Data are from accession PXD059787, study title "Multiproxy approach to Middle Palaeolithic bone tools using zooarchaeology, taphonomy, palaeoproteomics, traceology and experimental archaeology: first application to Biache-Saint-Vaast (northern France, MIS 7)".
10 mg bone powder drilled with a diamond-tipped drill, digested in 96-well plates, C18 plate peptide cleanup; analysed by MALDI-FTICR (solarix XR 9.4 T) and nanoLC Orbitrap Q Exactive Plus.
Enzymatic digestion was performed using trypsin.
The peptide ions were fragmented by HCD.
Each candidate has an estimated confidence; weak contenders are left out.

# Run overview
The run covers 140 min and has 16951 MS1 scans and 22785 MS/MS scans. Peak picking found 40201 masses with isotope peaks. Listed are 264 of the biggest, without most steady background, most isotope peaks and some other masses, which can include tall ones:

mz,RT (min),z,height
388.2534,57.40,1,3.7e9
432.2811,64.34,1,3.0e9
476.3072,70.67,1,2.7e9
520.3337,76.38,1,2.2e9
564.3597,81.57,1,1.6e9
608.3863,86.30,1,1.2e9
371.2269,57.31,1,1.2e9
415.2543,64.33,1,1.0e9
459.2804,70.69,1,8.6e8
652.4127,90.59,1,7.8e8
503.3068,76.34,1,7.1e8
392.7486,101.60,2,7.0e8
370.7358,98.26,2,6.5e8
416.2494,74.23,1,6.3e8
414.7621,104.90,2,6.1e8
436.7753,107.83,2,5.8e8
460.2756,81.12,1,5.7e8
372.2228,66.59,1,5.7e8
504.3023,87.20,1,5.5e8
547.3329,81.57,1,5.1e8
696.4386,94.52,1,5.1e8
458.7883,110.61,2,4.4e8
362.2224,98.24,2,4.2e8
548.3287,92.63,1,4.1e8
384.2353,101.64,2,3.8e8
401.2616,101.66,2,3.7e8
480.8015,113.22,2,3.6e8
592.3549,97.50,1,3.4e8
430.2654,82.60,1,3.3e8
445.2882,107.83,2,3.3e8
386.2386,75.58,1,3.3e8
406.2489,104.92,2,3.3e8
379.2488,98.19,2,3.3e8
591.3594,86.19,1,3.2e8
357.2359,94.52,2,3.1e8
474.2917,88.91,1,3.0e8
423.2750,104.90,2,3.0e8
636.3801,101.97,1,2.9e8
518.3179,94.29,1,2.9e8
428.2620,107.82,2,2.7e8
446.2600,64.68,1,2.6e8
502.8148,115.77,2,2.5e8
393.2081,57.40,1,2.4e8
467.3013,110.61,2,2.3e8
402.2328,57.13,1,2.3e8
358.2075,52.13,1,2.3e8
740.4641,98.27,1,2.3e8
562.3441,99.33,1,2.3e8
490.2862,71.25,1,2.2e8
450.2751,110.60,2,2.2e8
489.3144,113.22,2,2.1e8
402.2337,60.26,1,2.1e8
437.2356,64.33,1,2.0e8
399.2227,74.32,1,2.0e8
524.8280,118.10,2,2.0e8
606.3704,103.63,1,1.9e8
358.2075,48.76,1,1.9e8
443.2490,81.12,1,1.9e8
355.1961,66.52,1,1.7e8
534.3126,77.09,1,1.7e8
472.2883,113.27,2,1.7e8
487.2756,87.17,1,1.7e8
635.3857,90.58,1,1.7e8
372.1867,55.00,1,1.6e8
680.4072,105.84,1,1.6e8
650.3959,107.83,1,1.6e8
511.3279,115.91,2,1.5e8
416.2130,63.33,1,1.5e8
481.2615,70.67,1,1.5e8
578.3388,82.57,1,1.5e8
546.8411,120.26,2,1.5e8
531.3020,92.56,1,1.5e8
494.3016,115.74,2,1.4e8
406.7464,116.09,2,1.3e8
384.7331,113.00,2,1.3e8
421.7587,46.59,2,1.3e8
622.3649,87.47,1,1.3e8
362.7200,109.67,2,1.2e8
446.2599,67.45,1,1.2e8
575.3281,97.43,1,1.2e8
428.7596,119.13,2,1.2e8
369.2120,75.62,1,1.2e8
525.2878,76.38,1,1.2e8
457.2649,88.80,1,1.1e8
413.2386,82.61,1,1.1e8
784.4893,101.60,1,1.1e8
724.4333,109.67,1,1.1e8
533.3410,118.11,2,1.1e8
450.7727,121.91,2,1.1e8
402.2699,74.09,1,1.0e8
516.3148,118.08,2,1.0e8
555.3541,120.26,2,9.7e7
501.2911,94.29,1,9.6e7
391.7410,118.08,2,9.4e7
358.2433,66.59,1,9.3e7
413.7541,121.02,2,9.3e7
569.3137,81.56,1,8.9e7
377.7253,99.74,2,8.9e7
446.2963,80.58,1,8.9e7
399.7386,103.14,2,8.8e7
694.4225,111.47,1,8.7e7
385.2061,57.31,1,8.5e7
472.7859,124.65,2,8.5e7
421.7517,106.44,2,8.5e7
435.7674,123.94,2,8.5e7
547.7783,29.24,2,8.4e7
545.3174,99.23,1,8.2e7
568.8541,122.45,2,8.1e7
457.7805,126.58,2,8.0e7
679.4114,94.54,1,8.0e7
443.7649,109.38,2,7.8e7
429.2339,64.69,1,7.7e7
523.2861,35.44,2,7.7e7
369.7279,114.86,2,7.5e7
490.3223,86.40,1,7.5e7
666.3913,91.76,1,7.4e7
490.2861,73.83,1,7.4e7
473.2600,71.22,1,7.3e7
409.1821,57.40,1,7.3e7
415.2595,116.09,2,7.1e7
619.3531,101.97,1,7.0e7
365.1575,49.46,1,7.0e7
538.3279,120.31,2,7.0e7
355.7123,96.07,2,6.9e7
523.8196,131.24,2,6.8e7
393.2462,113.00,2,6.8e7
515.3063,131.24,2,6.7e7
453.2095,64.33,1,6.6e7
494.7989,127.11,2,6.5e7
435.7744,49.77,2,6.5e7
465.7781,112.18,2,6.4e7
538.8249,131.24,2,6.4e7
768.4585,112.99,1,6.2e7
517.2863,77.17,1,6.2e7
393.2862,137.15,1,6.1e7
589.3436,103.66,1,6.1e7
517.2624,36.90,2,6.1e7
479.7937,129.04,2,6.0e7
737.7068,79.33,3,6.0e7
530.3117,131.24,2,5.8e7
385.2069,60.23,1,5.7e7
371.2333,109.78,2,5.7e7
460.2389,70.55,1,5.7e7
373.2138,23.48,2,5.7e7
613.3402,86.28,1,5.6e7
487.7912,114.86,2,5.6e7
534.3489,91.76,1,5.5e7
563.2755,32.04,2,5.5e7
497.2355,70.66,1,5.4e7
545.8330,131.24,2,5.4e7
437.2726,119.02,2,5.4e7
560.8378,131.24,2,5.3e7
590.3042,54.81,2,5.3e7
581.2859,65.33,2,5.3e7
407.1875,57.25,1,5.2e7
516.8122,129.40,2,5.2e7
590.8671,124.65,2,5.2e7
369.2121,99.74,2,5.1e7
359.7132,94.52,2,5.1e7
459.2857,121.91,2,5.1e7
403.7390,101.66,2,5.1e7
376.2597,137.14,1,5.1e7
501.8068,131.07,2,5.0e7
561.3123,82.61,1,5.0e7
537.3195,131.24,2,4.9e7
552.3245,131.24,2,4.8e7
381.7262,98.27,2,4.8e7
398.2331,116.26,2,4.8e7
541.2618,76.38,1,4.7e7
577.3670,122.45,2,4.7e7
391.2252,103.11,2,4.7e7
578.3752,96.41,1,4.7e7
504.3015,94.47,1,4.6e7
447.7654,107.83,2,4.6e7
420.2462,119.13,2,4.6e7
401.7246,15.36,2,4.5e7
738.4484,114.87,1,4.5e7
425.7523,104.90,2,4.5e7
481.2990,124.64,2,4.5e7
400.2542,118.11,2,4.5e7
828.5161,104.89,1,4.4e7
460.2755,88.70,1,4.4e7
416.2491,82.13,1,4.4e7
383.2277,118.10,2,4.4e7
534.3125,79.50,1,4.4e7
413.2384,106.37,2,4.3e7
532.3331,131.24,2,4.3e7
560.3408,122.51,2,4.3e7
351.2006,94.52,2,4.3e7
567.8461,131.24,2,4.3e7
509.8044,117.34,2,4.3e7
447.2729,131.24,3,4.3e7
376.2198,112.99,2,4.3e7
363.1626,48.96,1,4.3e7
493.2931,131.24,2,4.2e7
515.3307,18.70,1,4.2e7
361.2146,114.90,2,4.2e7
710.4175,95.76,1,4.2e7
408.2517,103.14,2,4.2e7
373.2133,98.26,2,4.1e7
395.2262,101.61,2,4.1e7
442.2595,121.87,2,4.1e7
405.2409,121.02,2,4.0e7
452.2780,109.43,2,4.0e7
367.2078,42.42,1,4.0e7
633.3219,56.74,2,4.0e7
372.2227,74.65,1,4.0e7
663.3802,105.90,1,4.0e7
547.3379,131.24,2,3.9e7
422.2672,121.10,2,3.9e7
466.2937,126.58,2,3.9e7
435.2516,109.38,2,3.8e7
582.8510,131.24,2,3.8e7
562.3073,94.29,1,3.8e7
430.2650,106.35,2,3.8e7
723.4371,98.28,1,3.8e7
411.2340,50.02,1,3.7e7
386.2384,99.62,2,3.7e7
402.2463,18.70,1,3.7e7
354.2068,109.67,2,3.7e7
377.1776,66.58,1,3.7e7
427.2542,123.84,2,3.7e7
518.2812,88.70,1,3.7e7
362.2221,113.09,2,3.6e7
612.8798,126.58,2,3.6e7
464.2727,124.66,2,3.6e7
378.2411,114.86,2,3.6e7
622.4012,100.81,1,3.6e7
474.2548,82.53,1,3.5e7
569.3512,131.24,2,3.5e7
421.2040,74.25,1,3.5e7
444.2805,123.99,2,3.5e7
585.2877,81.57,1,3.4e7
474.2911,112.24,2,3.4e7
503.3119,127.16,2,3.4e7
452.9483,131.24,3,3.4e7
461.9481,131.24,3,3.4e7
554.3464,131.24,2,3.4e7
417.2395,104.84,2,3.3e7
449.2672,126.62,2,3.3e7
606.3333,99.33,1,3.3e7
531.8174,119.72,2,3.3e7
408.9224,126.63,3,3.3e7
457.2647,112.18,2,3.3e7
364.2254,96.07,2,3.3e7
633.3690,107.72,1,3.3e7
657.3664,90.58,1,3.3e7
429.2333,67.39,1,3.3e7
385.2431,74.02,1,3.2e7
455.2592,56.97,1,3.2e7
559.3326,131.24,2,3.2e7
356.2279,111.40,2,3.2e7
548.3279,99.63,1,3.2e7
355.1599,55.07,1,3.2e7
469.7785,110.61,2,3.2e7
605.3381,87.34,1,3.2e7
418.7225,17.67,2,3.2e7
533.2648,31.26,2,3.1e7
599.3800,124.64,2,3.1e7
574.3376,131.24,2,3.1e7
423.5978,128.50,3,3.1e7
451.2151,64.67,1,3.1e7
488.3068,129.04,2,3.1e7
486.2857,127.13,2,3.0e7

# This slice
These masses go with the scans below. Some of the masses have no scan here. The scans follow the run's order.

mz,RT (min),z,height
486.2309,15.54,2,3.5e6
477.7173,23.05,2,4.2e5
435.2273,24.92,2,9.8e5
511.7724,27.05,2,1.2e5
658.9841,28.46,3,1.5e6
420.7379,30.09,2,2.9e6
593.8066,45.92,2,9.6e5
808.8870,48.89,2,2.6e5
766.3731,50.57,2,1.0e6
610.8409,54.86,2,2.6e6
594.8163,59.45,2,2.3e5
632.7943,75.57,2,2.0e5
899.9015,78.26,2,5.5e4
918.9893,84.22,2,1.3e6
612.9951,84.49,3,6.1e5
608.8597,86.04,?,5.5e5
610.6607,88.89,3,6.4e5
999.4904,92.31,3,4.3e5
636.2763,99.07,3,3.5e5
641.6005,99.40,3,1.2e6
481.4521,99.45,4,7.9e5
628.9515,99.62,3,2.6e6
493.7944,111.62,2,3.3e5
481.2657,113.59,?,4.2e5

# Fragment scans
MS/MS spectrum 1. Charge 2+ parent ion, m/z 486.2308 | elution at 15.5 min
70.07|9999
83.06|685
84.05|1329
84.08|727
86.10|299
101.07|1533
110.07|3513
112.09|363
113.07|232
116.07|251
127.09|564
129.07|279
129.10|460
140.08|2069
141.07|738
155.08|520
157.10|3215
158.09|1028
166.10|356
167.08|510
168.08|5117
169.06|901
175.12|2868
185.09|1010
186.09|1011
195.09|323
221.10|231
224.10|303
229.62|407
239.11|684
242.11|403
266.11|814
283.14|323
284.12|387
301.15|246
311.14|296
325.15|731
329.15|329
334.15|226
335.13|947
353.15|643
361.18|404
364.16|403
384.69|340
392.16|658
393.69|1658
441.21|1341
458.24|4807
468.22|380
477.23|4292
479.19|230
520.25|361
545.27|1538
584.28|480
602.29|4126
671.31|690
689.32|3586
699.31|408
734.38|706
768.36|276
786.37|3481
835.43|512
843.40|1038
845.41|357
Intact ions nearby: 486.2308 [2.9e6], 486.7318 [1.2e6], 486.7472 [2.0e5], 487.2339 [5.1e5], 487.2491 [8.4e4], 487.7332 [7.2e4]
Sequences that fit: {"QGPSGSPGER": "99%"}
Annotation: 175.12 [y1], 361.18 [y3], 458.24 [y4], 545.27 [y5], 602.29 [y6], 689.32 [y7], 786.37 [y8], 393.69 [y8++], 843.40 [y9], 186.09 [b2], 283.14 [b3], 441.21 [y4-NH3], 584.28 [y6-H2O], 671.31 [y7-H2O], 768.36 [y8-H2O], 384.69 [y8-H2O++], 168.08 [b2-H2O], 169.06 [b2-NH3], 266.11 [b3-NH3], 353.15 [b4-NH3], 101.07 [a1], 158.09 [a2], 477.23 [parent-H2O++], 127.09 [int(GP-CO)], 155.08 [int(GP)], 157.10 [int(PS-CO)], 167.08 [int(PS-H2O)], 185.09 [int(PS)], 224.10 [int(GPS-H2O)], 242.11 [int(GPS)], 284.12 [int(PGE)], 329.15 [int(PSGS)], 70.07 [P immonium], 84.05 [E-H2O immonium], 112.09 [R-NH3 immonium]

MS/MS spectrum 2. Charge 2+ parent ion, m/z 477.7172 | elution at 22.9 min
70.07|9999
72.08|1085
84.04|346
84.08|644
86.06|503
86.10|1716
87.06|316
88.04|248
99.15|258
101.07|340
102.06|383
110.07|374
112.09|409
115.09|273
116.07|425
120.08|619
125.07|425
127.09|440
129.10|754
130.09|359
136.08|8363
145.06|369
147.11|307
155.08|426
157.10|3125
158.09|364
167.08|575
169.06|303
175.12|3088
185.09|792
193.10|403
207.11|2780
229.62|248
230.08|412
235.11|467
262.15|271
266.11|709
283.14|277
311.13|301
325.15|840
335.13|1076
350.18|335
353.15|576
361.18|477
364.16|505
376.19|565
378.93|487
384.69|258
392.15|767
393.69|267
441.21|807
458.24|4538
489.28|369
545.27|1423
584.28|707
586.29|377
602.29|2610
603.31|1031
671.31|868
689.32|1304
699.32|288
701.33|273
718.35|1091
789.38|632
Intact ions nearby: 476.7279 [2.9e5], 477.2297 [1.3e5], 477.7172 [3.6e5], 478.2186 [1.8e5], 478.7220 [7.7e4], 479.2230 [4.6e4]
Compared with scan 1, the neutral mass is about 17.03 Da lighter. Shared peaks include scan 1's y1, y3, y4, y5, y6, y7 and y8++. Shifted by that mass: scan 1's b2 to 169.06, b3 to 266.11.
Sequences that fit: {"[-17.0265]-QGPSGSPGER": "99%"}
Annotation: 175.12 [y1], 361.18 [y3], 458.24 [y4], 545.27 [y5], 602.29 [y6], 689.32 [y7], 393.69 [y8++], 169.06 [b2], 266.11 [b3], 353.15 [b4], 158.09 [y1-NH3], 441.21 [y4-NH3], 584.28 [y6-H2O], 671.31 [y7-H2O], 384.69 [y8-H2O++], 335.13 [b4-H2O], 392.15 [b5-H2O], 84.04 [a1], 325.15 [a4], 127.09 [int(GP-CO)], 145.06 [int(SG)], 155.08 [int(GP)], 157.10 [int(PS-CO)], 167.08 [int(PS-H2O)], 185.09 [int(PS)], 70.07 [P immonium], 101.07 [Q immonium], 102.06 [E immonium], 112.09 [R-NH3 immonium]

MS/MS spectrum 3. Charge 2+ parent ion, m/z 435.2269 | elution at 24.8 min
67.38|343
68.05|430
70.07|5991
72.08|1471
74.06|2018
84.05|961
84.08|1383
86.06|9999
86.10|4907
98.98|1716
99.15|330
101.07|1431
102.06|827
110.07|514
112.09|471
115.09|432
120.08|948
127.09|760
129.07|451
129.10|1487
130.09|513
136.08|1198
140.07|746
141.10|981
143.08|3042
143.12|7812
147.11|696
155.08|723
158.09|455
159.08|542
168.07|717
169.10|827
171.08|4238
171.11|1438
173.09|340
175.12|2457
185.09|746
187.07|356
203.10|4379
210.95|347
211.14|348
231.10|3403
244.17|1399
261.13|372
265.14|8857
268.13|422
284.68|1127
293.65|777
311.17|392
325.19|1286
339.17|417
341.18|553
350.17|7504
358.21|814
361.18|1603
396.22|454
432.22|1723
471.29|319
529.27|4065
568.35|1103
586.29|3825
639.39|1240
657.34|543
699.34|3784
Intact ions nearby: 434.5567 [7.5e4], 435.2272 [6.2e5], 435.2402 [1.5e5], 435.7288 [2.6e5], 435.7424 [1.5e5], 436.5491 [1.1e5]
Sequences that fit: {"SVPGPAADR": "95%"}
Annotation: 175.12 [y1], 361.18 [y3], 432.22 [y4], 529.27 [y5], 265.14 [y5++], 586.29 [y6], 293.65 [y6++], 341.18 [b4], 158.09 [y1-NH3], 169.10 [b2-H2O], 70.07 [P immonium], 72.08 [V immonium], 112.09 [R-NH3 immonium]

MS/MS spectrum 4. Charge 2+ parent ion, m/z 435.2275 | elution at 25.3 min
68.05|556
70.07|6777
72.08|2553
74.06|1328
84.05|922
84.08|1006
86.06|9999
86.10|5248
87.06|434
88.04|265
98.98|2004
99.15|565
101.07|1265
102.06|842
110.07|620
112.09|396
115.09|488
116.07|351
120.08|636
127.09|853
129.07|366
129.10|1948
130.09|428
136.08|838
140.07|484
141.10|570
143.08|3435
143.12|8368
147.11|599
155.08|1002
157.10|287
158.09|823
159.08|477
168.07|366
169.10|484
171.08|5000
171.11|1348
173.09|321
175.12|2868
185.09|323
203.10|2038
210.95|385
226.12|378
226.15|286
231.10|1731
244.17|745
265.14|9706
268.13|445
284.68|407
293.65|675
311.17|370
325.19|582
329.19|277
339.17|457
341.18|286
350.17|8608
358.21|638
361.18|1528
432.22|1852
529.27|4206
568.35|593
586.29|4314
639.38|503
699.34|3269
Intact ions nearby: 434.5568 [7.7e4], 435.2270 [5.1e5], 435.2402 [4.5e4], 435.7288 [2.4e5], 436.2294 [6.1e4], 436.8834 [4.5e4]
The same precursor as scan 3. Shared peaks include scan 3's b4, y1, y3, y4, y5, y5++, y6 and y6++.
Sequences that fit: {"SVPGPAADR": "99%"}
Annotation: 175.12 [y1], 361.18 [y3], 432.22 [y4], 529.27 [y5], 265.14 [y5++], 586.29 [y6], 293.65 [y6++], 341.18 [b4], 158.09 [y1-NH3], 169.10 [b2-H2O], 226.12 [int(GPA)], 70.07 [P immonium], 72.08 [V immonium], 88.04 [D immonium], 112.09 [R-NH3 immonium]

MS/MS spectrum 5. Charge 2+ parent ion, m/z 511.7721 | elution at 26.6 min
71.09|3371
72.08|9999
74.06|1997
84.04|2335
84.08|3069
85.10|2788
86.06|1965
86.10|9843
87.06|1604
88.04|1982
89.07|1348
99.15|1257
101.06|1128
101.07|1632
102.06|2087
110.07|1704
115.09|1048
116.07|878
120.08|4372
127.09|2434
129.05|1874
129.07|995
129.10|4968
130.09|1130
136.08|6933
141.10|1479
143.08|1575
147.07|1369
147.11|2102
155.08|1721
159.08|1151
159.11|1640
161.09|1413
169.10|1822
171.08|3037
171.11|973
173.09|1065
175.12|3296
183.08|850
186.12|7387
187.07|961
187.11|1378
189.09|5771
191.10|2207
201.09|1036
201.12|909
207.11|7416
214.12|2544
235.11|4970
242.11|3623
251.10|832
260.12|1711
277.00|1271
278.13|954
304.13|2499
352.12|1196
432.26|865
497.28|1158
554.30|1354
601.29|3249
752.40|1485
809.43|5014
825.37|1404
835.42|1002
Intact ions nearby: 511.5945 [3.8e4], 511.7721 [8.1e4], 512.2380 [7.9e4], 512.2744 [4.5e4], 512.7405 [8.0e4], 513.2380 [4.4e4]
Sequences that fit: {"NVGPTGPAGPR": "75%"}
Annotation: 175.12 [y1], 497.28 [y5], 554.30 [y6], 752.40 [y8], 809.43 [y9], 214.12 [b2], 87.06 [a1], 186.12 [a2], 72.08 [V immonium], 74.06 [T immonium]

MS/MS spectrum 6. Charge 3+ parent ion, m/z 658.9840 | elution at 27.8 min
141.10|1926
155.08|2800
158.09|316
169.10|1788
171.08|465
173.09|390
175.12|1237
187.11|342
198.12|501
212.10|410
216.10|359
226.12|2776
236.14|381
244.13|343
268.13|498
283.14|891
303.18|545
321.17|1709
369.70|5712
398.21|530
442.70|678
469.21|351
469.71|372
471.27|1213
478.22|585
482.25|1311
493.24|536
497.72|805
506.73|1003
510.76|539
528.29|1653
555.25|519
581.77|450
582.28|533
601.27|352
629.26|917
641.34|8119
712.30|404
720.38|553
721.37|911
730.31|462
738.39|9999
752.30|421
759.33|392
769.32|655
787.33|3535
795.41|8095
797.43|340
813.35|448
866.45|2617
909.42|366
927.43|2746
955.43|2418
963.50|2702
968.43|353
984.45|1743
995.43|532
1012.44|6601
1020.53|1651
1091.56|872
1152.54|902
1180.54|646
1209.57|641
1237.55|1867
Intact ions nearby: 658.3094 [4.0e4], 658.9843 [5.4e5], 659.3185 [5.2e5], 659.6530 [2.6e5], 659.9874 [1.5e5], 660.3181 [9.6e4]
Sequences that fit: {"NGDRGETGPAGPAGPP[+15.9949]GPAGAR": "90%"}
Annotation: 175.12 [y1], 303.18 [y3], 471.27 [y5], 236.14 [y5++], 528.29 [y6], 641.34 [y7], 321.17 [y7++], 738.39 [y8], 369.70 [y8++], 795.41 [y9], 398.21 [y9++], 866.45 [y10], 963.50 [y11], 482.25 [y11++], 1020.53 [y12], 510.76 [y12++], 1091.56 [y13], 629.26 [b6], 730.31 [b7], 787.33 [b8], 442.70 [b9++], 955.43 [b10], 478.22 [b10++], 1012.44 [b11], 506.73 [b11++], 555.25 [b12++], 1180.54 [b13], 1237.55 [b14], 158.09 [y1-NH3], 721.37 [y8-NH3], 712.30 [b7-H2O], 769.32 [b8-H2O], 469.21 [b10-H2O++], 995.43 [b11-NH3], 497.72 [b11-H2O++], 581.77 [b13-H2O++], 601.27 [a6], 759.33 [a8], 927.43 [a10], 984.45 [a11], 1152.54 [a13], 1209.57 [a14], 141.10 [int(PA-CO)], 155.08 [int(GP)], 169.10 [int(PA)], 171.08 [int(P[+15.9949]G)], 226.12 [int(GPA)], 268.13 [int(GPP[+15.9949])], 283.14 [int(GPAG)], 493.24 [int(PAGPP[+15.9949]G)], 469.71 [b10-H2O++ M+1]

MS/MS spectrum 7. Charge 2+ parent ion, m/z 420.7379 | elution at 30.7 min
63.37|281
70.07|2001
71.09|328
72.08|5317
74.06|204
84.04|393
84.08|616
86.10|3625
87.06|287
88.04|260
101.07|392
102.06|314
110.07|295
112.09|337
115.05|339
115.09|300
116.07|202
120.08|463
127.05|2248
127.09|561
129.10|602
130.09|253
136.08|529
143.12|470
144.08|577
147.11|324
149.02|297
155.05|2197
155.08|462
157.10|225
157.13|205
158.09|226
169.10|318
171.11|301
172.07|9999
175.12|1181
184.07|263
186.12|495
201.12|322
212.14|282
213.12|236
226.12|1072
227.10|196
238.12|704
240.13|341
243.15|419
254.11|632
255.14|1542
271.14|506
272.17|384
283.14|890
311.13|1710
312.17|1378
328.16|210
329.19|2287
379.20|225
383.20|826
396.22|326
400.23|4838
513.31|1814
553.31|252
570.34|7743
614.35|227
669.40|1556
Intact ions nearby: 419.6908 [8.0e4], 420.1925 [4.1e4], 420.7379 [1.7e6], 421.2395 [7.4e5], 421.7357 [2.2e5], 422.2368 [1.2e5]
Sequences that fit: {"GNVGLAGPR": "99%"}
Annotation: 175.12 [y1], 272.17 [y2], 329.19 [y3], 400.23 [y4], 513.31 [y5], 570.34 [y6], 669.40 [y7], 172.07 [b2], 271.14 [b3], 328.16 [b4], 158.09 [y1-NH3], 255.14 [y2-NH3], 312.17 [y3-NH3], 383.20 [y4-NH3], 553.31 [y6-NH3], 155.05 [b2-NH3], 254.11 [b3-NH3], 311.13 [b4-NH3], 144.08 [a2], 243.15 [a3], 127.09 [int(GP-CO)], 129.10 [int(VG-CO)], 143.12 [int(GL-CO)], 155.08 [int(GP)], 157.10 [int(VG)], 171.11 [int(GL)], 226.12 [int(AGP)], 70.07 [P immonium], 72.08 [V immonium], 86.10 [L/I immonium], 87.06 [N immonium], 112.09 [R-NH3 immonium]

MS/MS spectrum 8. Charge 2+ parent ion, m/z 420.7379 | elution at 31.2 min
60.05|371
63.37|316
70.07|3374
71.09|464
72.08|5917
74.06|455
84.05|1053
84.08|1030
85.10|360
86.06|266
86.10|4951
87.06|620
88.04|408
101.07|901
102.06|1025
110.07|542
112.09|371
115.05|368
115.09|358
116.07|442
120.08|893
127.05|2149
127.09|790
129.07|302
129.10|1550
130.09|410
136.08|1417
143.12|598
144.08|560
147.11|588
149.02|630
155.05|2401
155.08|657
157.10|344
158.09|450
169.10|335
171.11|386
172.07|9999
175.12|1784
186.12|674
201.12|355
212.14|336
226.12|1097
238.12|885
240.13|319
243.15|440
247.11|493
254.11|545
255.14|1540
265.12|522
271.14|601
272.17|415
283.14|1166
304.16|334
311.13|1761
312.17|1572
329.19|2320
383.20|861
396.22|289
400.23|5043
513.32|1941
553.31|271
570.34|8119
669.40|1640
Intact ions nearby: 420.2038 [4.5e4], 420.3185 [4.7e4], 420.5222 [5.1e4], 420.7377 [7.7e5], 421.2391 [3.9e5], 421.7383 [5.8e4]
The same precursor as scan 7. The peaks in common include scan 7's b3, y1, y2, y3, y4, y5, y6 and y7.
Sequences that fit: {"GNVGLAGPR": "99%"}
Annotation: 175.12 [y1], 272.17 [y2], 329.19 [y3], 400.23 [y4], 513.32 [y5], 570.34 [y6], 669.40 [y7], 172.07 [b2], 271.14 [b3], 158.09 [y1-NH3], 255.14 [y2-NH3], 312.17 [y3-NH3], 383.20 [y4-NH3], 553.31 [y6-NH3], 155.05 [b2-NH3], 254.11 [b3-NH3], 311.13 [b4-NH3], 144.08 [a2], 243.15 [a3], 101.07 [int(AG-CO)], 127.09 [int(GP-CO)], 129.07 [int(AG)], 129.10 [int(VG-CO)], 143.12 [int(GL-CO)], 155.08 [int(GP)], 157.10 [int(VG)], 171.11 [int(GL)], 226.12 [int(AGP)], 70.07 [P immonium], 72.08 [V immonium], 86.10 [L/I immonium], 87.06 [N immonium], 112.09 [R-NH3 immonium]

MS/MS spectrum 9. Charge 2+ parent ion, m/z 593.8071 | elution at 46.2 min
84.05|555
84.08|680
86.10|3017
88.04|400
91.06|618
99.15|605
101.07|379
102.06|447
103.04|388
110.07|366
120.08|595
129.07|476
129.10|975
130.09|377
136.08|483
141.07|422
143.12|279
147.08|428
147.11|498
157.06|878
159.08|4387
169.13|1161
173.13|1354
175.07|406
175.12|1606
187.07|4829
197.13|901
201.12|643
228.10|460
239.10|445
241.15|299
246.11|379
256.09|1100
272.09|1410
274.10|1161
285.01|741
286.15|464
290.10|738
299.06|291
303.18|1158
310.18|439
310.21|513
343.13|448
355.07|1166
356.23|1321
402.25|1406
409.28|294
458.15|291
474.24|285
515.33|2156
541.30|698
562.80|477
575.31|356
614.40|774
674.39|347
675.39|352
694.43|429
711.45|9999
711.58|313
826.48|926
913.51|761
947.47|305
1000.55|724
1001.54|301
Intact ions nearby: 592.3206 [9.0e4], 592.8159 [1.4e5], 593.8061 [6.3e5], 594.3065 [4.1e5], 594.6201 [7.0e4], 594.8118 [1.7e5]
Sequences that fit: {"DASSDPVLVQR": "99%"}
Annotation: 175.12 [y1], 303.18 [y2], 402.25 [y3], 515.33 [y4], 614.40 [y5], 711.45 [y6], 356.23 [y6++], 826.48 [y7], 913.51 [y8], 1000.55 [y9], 187.07 [b2], 274.10 [b3], 286.15 [y2-NH3], 694.43 [y6-NH3], 256.09 [b3-H2O], 343.13 [b4-H2O], 458.15 [b5-H2O], 88.04 [a1], 159.08 [a2], 246.11 [a3], 147.08 [int(SS-CO)], 157.06 [int(SS-H2O)], 169.13 [int(PV-CO)], 175.07 [int(SS)], 197.13 [int(PV)], 272.09 [int(SSD-H2O)], 290.10 [int(SSD)], 310.21 [int(PVL)], 409.28 [int(PVLV)], 84.05 [Q-NH3 immonium], 86.10 [L/I immonium], 101.07 [Q immonium]

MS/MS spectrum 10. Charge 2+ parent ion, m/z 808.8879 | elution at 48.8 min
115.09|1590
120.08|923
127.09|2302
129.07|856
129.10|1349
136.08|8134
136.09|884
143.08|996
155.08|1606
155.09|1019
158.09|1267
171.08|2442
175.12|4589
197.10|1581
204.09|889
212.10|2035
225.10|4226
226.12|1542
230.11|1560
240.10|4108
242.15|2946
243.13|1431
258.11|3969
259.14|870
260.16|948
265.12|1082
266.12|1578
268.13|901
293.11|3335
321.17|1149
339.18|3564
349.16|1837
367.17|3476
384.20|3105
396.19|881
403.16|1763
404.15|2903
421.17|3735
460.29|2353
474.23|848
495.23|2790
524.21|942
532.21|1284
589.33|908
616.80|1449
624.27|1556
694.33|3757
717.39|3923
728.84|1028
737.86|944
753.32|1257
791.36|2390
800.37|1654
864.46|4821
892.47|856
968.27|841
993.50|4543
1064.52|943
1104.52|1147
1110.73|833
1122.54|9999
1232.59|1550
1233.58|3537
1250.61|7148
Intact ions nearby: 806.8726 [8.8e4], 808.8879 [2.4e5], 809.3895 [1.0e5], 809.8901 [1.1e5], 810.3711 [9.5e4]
Sequences that fit: {"AASHQEEFGAEALTR": "99%"}
Annotation: 175.12 [y1], 460.29 [y4], 589.33 [y5], 717.39 [y7], 864.46 [y8], 993.50 [y9], 1122.54 [y10], 1250.61 [y11], 694.33 [y12++], 143.08 [b2], 230.11 [b3], 367.17 [b4], 495.23 [b5], 624.27 [b6], 753.32 [b7], 158.09 [y1-NH3], 259.14 [y2-NH3], 1232.59 [y11-H2O], 1233.58 [y11-NH3], 616.80 [y11-H2O++], 728.84 [y13-H2O++], 212.10 [b3-H2O], 349.16 [b4-H2O], 115.09 [a2], 339.18 [a4], 800.37 [parent-NH3++], 129.07 [int(GA)], 197.10 [int(SH-CO)], 225.10 [int(SH)], 240.10 [int(QE-H2O)], 258.11 [int(QE)], 266.12 [int(HQ)], 524.21 [int(HQEE)], 120.08 [F immonium]

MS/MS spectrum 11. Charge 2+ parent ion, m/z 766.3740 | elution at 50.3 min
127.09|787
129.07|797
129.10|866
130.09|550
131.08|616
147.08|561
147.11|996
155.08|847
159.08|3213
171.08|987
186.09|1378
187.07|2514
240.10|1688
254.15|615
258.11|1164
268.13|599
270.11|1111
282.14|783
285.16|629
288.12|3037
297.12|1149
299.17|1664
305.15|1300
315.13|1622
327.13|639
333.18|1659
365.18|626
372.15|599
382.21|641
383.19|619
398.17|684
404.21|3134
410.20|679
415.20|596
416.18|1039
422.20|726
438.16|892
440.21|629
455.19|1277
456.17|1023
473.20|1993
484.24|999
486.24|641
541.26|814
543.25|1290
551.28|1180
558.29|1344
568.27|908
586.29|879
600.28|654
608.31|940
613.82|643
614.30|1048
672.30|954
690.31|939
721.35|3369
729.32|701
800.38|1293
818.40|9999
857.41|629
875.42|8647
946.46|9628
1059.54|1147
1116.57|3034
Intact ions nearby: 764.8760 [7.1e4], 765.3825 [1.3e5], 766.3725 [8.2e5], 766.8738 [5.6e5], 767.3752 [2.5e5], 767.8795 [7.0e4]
Sequences that fit: {"TGEQGIAGPP[+15.9949]GFAGEK": "90%"}
Annotation: 147.11 [y1], 333.18 [y3], 404.21 [y4], 551.28 [y5], 608.31 [y6], 721.35 [y7], 818.40 [y8], 875.42 [y9], 946.46 [y10], 1059.54 [y11], 1116.57 [y12], 159.08 [b2], 288.12 [b3], 416.18 [b4], 473.20 [b5], 586.29 [b6], 129.10 [y1-H2O], 130.09 [y1-NH3], 613.82 [y13-H2O++], 614.30 [y13-NH3++], 270.11 [b3-H2O], 398.17 [b4-H2O], 455.19 [b5-H2O], 456.17 [b5-NH3], 568.27 [b6-H2O], 131.08 [a2], 558.29 [a6], 127.09 [int(GP-CO)], 129.07 [int(AG)], 155.08 [int(GP)], 171.08 [int(P[+15.9949]G)], 186.09 [int(QG)], 187.07 [int(GE)], 240.10 [int(EQ-H2O)], 258.11 [int(EQ)], 268.13 [int(GPP[+15.9949])], 297.12 [int(GEQ-H2O)], 299.17 [int(QGI)], 315.13 [int(GEQ)], 372.15 [int(GEQG)], 415.20 [int(PP[+15.9949]GF)], 543.25 [int(PP[+15.9949]GFAG)]

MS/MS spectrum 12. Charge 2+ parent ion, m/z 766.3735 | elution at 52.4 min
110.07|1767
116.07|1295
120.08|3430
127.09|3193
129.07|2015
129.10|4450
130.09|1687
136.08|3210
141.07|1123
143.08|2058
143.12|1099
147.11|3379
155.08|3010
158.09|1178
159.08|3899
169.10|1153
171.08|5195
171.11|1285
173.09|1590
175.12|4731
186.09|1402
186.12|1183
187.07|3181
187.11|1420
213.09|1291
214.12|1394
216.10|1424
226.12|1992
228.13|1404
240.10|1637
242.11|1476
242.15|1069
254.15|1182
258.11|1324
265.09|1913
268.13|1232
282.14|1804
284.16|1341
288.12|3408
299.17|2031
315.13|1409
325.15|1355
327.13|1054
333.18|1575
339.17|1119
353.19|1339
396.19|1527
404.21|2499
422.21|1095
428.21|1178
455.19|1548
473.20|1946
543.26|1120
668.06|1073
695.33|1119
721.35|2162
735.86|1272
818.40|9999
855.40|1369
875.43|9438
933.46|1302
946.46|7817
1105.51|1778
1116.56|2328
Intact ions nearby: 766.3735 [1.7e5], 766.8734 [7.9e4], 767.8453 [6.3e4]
Same precursor as scan 11, but 2 min later. Shared peaks include that scan's y1, y3, y4, y7, y8, y9, y10 and y12.
Sequences that fit: {"TGEQGIAGPP[+15.9949]GFAGEK": "70%"}
Annotation: 147.11 [y1], 333.18 [y3], 404.21 [y4], 721.35 [y7], 818.40 [y8], 875.43 [y9], 946.46 [y10], 1116.56 [y12], 159.08 [b2], 288.12 [b3], 473.20 [b5], 129.10 [y1-H2O], 130.09 [y1-NH3], 141.07 [b2-H2O], 455.19 [b5-H2O], 226.12 [int(AGP)], 240.10 [int(AGE-H2O)], 242.15 [int(GIA)], 258.11 [int(AGE)], 268.13 [int(GPP[+15.9949])], 299.17 [int(QGI)], 315.13 [int(GEQ)], 325.15 [int(GPP[+15.9949]G)], 339.17 [int(AGPP[+15.9949])], 428.21 [int(EQGI)], 543.26 [int(PP[+15.9949]GFAG)], 120.08 [F immonium]

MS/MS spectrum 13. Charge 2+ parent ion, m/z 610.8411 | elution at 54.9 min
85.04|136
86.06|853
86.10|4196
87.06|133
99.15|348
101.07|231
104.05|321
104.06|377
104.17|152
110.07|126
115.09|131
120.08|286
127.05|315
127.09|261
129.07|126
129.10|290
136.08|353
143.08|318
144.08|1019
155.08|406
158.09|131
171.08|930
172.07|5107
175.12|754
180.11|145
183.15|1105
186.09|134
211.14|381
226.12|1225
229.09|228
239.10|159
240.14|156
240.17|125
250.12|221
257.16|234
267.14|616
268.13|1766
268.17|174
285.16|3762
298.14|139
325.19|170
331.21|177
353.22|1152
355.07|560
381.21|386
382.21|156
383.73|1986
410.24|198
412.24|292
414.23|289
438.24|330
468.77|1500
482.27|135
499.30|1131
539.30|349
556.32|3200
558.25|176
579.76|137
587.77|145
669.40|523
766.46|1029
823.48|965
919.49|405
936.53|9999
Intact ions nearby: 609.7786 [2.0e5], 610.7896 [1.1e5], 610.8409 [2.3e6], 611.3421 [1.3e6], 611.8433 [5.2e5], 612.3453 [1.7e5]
Sequences that fit: {"NGLP[+15.9949]GPIGPAGVR": "90%"}
Annotation: 175.12 [y1], 331.21 [y3], 499.30 [y5], 556.32 [y6], 669.40 [y7], 766.46 [y8], 383.73 [y8++], 823.48 [y9], 412.24 [y9++], 936.53 [y10], 468.77 [y10++], 172.07 [b2], 285.16 [b3], 158.09 [y1-NH3], 482.27 [y5-NH3], 539.30 [y6-NH3], 919.49 [y10-NH3], 267.14 [b3-H2O], 268.13 [b3-NH3], 87.06 [a1], 144.08 [a2], 257.16 [a3], 101.07 [int(AG-CO)], 127.09 [int(GP-CO)], 129.07 [int(AG)], 143.08 [int(P[+15.9949]G-CO)], 155.08 [int(GP)], 171.08 [int(P[+15.9949]G)], 183.15 [int(PI-CO)], 211.14 [int(PI)], 226.12 [int(GPA)], 268.17 [int(GPI)], 325.19 [int(GPIG)], 381.21 [int(LP[+15.9949]GP)], 438.24 [int(P[+15.9949]GPIG)], 86.10 [L/I immonium]

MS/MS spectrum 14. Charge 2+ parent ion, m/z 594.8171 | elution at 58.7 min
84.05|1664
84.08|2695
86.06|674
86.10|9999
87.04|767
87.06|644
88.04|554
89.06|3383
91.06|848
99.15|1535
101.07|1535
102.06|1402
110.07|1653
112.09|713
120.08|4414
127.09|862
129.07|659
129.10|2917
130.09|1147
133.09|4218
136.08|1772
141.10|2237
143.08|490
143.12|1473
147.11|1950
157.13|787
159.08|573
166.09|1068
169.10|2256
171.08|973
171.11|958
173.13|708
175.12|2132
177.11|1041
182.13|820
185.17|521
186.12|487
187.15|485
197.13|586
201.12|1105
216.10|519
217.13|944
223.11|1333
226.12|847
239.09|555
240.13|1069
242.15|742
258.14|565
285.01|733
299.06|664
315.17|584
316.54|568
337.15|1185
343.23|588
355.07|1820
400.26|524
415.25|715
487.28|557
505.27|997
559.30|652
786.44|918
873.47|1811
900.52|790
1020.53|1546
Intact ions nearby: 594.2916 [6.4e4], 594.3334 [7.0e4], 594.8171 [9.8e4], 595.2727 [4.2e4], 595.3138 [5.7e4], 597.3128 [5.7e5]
Sequences that fit: {"APFSGELSGPVK": "99%"}
Annotation: 147.11 [y1], 343.23 [y3], 400.26 [y4], 487.28 [y5], 786.44 [y8], 873.47 [y9], 1020.53 [y10], 559.30 [y11++], 169.10 [b2], 129.10 [y1-H2O], 130.09 [y1-NH3], 141.10 [a2], 240.13 [int(LSG-H2O)], 258.14 [int(LSG)], 84.05 [E-H2O immonium], 84.08 [K-NH3 immonium], 86.10 [L/I immonium], 102.06 [E immonium], 120.08 [F immonium]

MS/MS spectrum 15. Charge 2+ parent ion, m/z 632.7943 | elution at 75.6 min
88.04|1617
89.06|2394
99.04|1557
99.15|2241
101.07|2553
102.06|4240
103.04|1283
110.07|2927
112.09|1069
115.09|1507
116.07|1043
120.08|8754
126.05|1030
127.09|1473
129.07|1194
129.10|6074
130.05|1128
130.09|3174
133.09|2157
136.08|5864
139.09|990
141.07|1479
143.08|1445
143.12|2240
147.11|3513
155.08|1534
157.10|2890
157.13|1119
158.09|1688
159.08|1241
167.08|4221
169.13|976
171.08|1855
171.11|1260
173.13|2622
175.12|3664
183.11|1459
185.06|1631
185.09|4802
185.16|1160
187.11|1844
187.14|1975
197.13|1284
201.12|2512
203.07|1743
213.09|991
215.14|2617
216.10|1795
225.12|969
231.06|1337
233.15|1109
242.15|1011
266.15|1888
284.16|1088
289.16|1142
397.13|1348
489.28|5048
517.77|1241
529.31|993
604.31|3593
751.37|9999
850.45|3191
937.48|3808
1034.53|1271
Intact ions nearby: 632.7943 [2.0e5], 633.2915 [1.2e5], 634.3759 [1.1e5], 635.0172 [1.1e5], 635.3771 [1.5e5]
Sequences that fit: {"DDPSVFDSLGGR": "99%"}
Annotation: 175.12 [y1], 289.16 [y3], 489.28 [y5], 604.31 [y6], 751.37 [y7], 850.45 [y8], 937.48 [y9], 1034.53 [y10], 517.77 [y10++], 231.06 [b2], 158.09 [y1-NH3], 397.13 [b4-H2O], 88.04 [a1], 203.07 [a2], 266.15 [int(PSV-H2O)], 284.16 [int(PSV)], 112.09 [R-NH3 immonium], 120.08 [F immonium]

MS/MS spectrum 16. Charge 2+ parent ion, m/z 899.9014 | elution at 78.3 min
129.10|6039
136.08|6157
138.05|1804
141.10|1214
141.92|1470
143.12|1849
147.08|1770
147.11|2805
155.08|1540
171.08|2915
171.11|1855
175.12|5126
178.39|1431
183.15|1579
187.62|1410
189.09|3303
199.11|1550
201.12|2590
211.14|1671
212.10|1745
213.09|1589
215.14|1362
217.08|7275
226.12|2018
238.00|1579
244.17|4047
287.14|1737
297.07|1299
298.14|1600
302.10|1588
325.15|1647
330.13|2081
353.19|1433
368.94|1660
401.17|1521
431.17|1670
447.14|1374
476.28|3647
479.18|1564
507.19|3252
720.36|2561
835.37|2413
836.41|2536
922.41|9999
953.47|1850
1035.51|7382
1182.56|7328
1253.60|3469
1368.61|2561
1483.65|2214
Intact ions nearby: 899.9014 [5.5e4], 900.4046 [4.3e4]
Sequences that fit: {"SEVDDAFLSDEDITSR": "99%"}
Annotation: 175.12 [y1], 476.28 [y4], 720.36 [y6], 835.37 [y7], 922.41 [y8], 1035.51 [y9], 1182.56 [y10], 1253.60 [y11], 1368.61 [y12], 1483.65 [y13], 217.08 [b2], 431.17 [b4], 298.14 [b3-H2O], 189.09 [a2], 201.12 [int(LS)], 215.14 [int(IT)], 302.10 [int(DDA)], 330.13 [int(VDD)], 401.17 [int(VDDA)]

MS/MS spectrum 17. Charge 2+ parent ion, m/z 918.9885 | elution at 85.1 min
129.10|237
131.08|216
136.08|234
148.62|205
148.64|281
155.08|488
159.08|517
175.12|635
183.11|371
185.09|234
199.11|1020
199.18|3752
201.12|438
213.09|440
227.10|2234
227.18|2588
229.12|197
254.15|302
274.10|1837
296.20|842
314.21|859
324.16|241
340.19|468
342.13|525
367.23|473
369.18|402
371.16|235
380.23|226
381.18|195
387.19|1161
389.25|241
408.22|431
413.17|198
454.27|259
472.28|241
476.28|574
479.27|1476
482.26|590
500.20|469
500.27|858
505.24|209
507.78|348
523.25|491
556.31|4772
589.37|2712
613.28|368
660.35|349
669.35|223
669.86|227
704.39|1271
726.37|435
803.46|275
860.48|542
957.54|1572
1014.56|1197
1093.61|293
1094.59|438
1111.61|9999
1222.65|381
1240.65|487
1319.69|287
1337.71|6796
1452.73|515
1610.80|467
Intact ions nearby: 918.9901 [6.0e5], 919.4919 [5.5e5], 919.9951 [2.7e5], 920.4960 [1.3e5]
Sequences that fit: {"LLSADPEPGPGVDLSTLR": "99%"}
Annotation: 175.12 [y1], 389.25 [y3], 476.28 [y4], 589.37 [y5], 704.39 [y6], 803.46 [y7], 860.48 [y8], 957.54 [y9], 479.27 [y9++], 1014.56 [y10], 507.78 [y10++], 1111.61 [y11], 556.31 [y11++], 1240.65 [y12], 1337.71 [y13], 669.35 [y13++], 1452.73 [y14], 1610.80 [y16], 227.18 [b2], 314.21 [b3], 500.27 [b5], 726.37 [b7], 1093.61 [y11-H2O], 1094.59 [y11-NH3], 1222.65 [y12-H2O], 1319.69 [y13-H2O], 660.35 [y13-H2O++], 296.20 [b3-H2O], 367.23 [b4-H2O], 482.26 [b5-H2O], 199.18 [a2], 472.28 [a5], 131.08 [int(SA-CO)], 155.08 [int(PG)], 159.08 [int(SA)], 183.11 [int(LS-H2O)], 185.09 [int(DP-CO)], 199.11 [int(PE-CO)], 201.12 [int(LS)], 213.09 [int(DP)], 227.10 [int(PE)], 229.12 [int(DL)], 254.15 [int(PGV)], 274.10 [int(SAD)], 324.16 [int(PEP)], 342.13 [int(DPE)], 369.18 [int(PGVD)], 371.16 [int(SADP)], 381.18 [int(PEPG)], 387.19 [int(LSAD)], 408.22 [int(PGPGV)], 413.17 [int(ADPE)], 523.25 [int(PGPGVD)], 669.86 [y13++ M+1]

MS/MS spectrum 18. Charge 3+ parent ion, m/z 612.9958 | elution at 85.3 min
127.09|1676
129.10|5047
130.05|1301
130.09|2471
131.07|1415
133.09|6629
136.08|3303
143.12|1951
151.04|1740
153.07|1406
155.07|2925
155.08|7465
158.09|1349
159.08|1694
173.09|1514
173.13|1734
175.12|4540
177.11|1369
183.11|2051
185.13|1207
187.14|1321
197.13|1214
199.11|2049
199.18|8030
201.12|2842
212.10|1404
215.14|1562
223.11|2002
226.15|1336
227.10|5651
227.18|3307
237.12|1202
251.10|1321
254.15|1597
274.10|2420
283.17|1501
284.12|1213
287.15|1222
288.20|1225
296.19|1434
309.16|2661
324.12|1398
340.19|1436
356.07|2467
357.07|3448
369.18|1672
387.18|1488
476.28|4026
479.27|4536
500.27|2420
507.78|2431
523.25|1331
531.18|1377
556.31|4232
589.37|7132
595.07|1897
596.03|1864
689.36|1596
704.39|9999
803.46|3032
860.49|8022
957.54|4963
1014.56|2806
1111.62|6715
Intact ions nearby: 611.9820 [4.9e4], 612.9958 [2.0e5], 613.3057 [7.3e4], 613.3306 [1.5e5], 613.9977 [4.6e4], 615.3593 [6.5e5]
The same neutral mass as scan 17, in a different charge state and at about the same time. Shared peaks include scan 17's y7, y8, y9, y9++, y10, y10++, y11 and y11++.
Sequences that fit: {"LLSADPEPGPGVDLSTLR": "99%"}
Annotation: 175.12 [y1], 288.20 [y2], 476.28 [y4], 589.37 [y5], 704.39 [y6], 803.46 [y7], 860.49 [y8], 957.54 [y9], 479.27 [y9++], 1014.56 [y10], 507.78 [y10++], 1111.62 [y11], 556.31 [y11++], 227.18 [b2], 500.27 [b5], 158.09 [y1-NH3], 296.19 [b3-H2O], 199.18 [a2], 127.09 [int(PG-CO)], 155.08 [int(PG)], 159.08 [int(SA)], 173.13 [int(LS-CO)], 183.11 [int(LS-H2O)], 187.14 [int(TL-CO)], 197.13 [int(TL-H2O)], 199.11 [int(PE-CO)], 201.12 [int(LS)], 212.10 [int(GPG)], 215.14 [int(TL)], 227.10 [int(PE)], 254.15 [int(PGV)], 274.10 [int(SAD)], 284.12 [int(ADP)], 309.16 [int(PGPG)], 369.18 [int(PGVD)], 387.18 [int(LSAD)], 523.25 [int(PGPGVD)]

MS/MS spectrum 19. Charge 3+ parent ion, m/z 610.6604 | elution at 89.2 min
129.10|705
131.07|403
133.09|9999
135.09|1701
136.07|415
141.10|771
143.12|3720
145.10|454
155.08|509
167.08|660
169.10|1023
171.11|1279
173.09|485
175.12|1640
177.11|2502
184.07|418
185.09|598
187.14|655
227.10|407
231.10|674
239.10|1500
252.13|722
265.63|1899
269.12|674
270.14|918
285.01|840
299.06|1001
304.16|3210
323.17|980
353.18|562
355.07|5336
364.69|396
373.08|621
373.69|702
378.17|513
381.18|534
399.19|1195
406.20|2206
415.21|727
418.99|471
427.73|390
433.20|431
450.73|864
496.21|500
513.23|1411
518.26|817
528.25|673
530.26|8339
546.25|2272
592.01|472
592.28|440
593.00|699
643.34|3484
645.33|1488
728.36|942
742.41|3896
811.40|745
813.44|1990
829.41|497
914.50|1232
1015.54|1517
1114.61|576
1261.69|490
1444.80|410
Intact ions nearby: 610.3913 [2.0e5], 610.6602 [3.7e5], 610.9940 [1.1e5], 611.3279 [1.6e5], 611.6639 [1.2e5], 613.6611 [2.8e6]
Sequences that fit: {"AVPATEFVTTAVLPEER": "99%"}
Annotation: 175.12 [y1], 304.16 [y2], 433.20 [y3], 530.26 [y4], 265.63 [y4++], 643.34 [y5], 742.41 [y6], 813.44 [y7], 914.50 [y8], 1015.54 [y9], 1114.61 [y10], 1261.69 [y11], 171.11 [b2], 513.23 [y4-NH3], 143.12 [a2], 252.13 [int(PAT-H2O)], 270.14 [int(PAT)], 378.17 [int(TEF)], 399.19 [int(PATE)], 546.25 [int(PATEF)], 645.33 [int(PATEFV)]

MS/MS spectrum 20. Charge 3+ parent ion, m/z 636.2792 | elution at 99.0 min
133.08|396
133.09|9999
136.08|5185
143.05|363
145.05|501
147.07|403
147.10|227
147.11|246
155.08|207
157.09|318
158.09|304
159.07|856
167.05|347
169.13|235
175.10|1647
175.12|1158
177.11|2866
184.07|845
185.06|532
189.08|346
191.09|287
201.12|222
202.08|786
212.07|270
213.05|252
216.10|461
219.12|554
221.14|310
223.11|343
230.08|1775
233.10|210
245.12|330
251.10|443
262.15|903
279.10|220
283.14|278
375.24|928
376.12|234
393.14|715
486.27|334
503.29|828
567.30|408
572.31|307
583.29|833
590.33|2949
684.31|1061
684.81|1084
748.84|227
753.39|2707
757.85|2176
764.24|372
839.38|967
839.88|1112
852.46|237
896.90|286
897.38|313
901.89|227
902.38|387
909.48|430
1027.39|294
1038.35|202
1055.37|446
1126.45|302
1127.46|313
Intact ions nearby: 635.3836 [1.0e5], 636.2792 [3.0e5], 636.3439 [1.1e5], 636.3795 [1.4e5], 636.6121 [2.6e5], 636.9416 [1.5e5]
Sequences that fit: {"NDYFSDFSGVYSQISR plus a sodium ion in place of a proton (+21.982 Da), site not determined": "90%"}
Annotation: 175.12 [y1], 262.15 [y2], 375.24 [y3], 503.29 [y4], 590.33 [y5], 753.39 [y6], 852.46 [y7], 909.48 [y8], 684.31 [y12++], 757.85 [y13++], 839.38 [y14++], 896.90 [y15++], 230.08 [b2], 393.14 [b3], 764.24 [b6], 1055.37 [b9], 158.09 [y1-NH3], 245.12 [y2-NH3], 486.27 [y4-NH3], 572.31 [y5-H2O], 748.84 [y13-H2O++], 212.07 [b2-H2O], 213.05 [b2-NH3], 376.12 [b3-NH3], 1038.35 [b9-NH3], 202.08 [a2], 1027.39 [a9], 201.12 [int(IS)], 216.10 [int(SQ)], 223.11 [int(YS-CO)], 251.10 [int(YS)], 136.08 [Y immonium], 684.81 [y12++ M+1], 839.88 [y14++ M+1]

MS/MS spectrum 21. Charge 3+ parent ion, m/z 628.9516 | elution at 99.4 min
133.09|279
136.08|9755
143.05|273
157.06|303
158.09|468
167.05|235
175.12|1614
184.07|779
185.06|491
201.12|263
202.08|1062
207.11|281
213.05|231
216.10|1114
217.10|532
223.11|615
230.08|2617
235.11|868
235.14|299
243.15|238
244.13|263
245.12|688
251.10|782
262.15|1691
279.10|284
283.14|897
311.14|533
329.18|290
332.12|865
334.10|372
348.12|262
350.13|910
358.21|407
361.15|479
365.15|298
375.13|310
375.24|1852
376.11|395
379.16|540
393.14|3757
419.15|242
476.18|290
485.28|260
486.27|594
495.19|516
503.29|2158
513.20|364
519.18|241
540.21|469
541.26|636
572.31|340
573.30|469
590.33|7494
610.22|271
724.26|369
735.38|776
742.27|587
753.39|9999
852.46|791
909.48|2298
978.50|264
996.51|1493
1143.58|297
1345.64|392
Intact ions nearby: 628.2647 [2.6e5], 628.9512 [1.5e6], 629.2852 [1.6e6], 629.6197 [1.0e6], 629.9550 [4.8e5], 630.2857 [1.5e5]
Relative to scan 20, this peptide measures about 21.98 Da lighter. Shared peaks include scan 20's y1, y2, y3, y4, y5, y6, y7 and y8. Shifted by that mass: scan 20's b6 to 742.27.
Sequences that fit: {"NDYFSDFSGVYSQISR": "99%"}
Annotation: 175.12 [y1], 262.15 [y2], 375.24 [y3], 503.29 [y4], 590.33 [y5], 753.39 [y6], 852.46 [y7], 909.48 [y8], 996.51 [y9], 1143.58 [y10], 1345.64 [y12], 230.08 [b2], 393.14 [b3], 540.21 [b4], 742.27 [b6], 158.09 [y1-NH3], 245.12 [y2-NH3], 358.21 [y3-NH3], 485.28 [y4-H2O], 486.27 [y4-NH3], 243.15 [y4-H2O++], 572.31 [y5-H2O], 573.30 [y5-NH3], 735.38 [y6-H2O], 978.50 [y9-H2O], 213.05 [b2-NH3], 375.13 [b3-H2O], 376.11 [b3-NH3], 610.22 [b5-NH3], 724.26 [b6-H2O], 202.08 [a2], 365.15 [a3], 201.12 [int(IS)], 207.11 [int(FS-CO)], 216.10 [int(SQ)], 217.10 [int(FS-H2O)], 223.11 [int(YS-CO)], 235.11 [int(FS)], 244.13 [int(SGV)], 251.10 [int(YS)], 279.10 [int(DY)], 283.14 [int(YF-CO)], 311.14 [int(YF)], 329.18 [int(SQI)], 332.12 [int(FSD-H2O)], 350.13 [int(FSD)], 361.15 [int(YSQ-H2O)], 379.16 [int(YSQ)], 513.20 [int(DYFS)], 136.08 [Y immonium]

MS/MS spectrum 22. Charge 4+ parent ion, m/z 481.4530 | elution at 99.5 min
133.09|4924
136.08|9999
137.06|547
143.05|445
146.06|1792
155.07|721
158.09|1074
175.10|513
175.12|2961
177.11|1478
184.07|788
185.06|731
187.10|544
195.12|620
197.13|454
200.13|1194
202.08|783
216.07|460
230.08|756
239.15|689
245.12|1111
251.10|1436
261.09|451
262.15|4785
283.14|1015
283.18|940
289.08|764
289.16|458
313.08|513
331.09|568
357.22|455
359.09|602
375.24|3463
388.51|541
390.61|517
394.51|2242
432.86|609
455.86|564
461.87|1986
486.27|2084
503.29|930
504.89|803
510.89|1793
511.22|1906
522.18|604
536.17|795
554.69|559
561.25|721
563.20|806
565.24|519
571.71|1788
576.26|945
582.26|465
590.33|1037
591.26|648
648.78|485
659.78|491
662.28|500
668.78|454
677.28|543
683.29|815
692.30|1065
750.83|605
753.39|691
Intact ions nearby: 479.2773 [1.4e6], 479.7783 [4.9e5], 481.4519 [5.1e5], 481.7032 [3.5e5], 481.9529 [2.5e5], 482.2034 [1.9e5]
Against scan 21, this peptide measures about 37.95 Da heavier. Recurring here: that scan's b2, y1, y2, y3, y4, y5 and y6.
Sequences that fit: {"NDYFSDFSGVYSQISR with a calcium ion in place of two protons (+37.947 Da); the site is not settled": "90%"}
Annotation: 175.12 [y1], 262.15 [y2], 375.24 [y3], 503.29 [y4], 590.33 [y5], 753.39 [y6], 648.78 [y11++], 692.30 [y12++], 230.08 [b2], 158.09 [y1-NH3], 245.12 [y2-NH3], 357.22 [y3-H2O], 486.27 [y4-NH3], 683.29 [y12-H2O++], 202.08 [a2], 251.10 [int(YS)], 136.08 [Y immonium]

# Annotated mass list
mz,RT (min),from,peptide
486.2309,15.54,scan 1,QGPSGSPGER
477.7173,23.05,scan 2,[-17.0265]-QGPSGSPGER
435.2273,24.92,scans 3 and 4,SVPGPAADR
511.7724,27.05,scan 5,NVGPTGPAGPR (uncertain)
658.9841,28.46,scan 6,NGDRGETGPAGPAGPP[+15.9949]GPAGAR
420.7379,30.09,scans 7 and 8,GNVGLAGPR
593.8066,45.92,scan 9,DASSDPVLVQR
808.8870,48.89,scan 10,AASHQEEFGAEALTR
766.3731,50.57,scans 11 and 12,TGEQGIAGPP[+15.9949]GFAGEK
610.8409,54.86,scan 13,NGLP[+15.9949]GPIGPAGVR
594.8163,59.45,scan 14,APFSGELSGPVK
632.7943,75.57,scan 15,DDPSVFDSLGGR
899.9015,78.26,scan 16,SEVDDAFLSDEDITSR
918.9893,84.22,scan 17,LLSADPEPGPGVDLSTLR
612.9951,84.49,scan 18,LLSADPEPGPGVDLSTLR
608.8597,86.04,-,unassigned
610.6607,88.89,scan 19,AVPATEFVTTAVLPEER
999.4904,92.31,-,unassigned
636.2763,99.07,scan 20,NDYFSDFSGVYSQISR with a sodium ion in place of a proton (+21.982 Da) (unlocalised)
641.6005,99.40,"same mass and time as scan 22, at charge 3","NDYFSDFSGVYSQISR plus a calcium ion in place of two protons (+37.947 Da), site not determined"
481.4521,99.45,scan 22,"NDYFSDFSGVYSQISR plus a calcium ion in place of two protons (+37.947 Da), site not determined"
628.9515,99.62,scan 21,NDYFSDFSGVYSQISR
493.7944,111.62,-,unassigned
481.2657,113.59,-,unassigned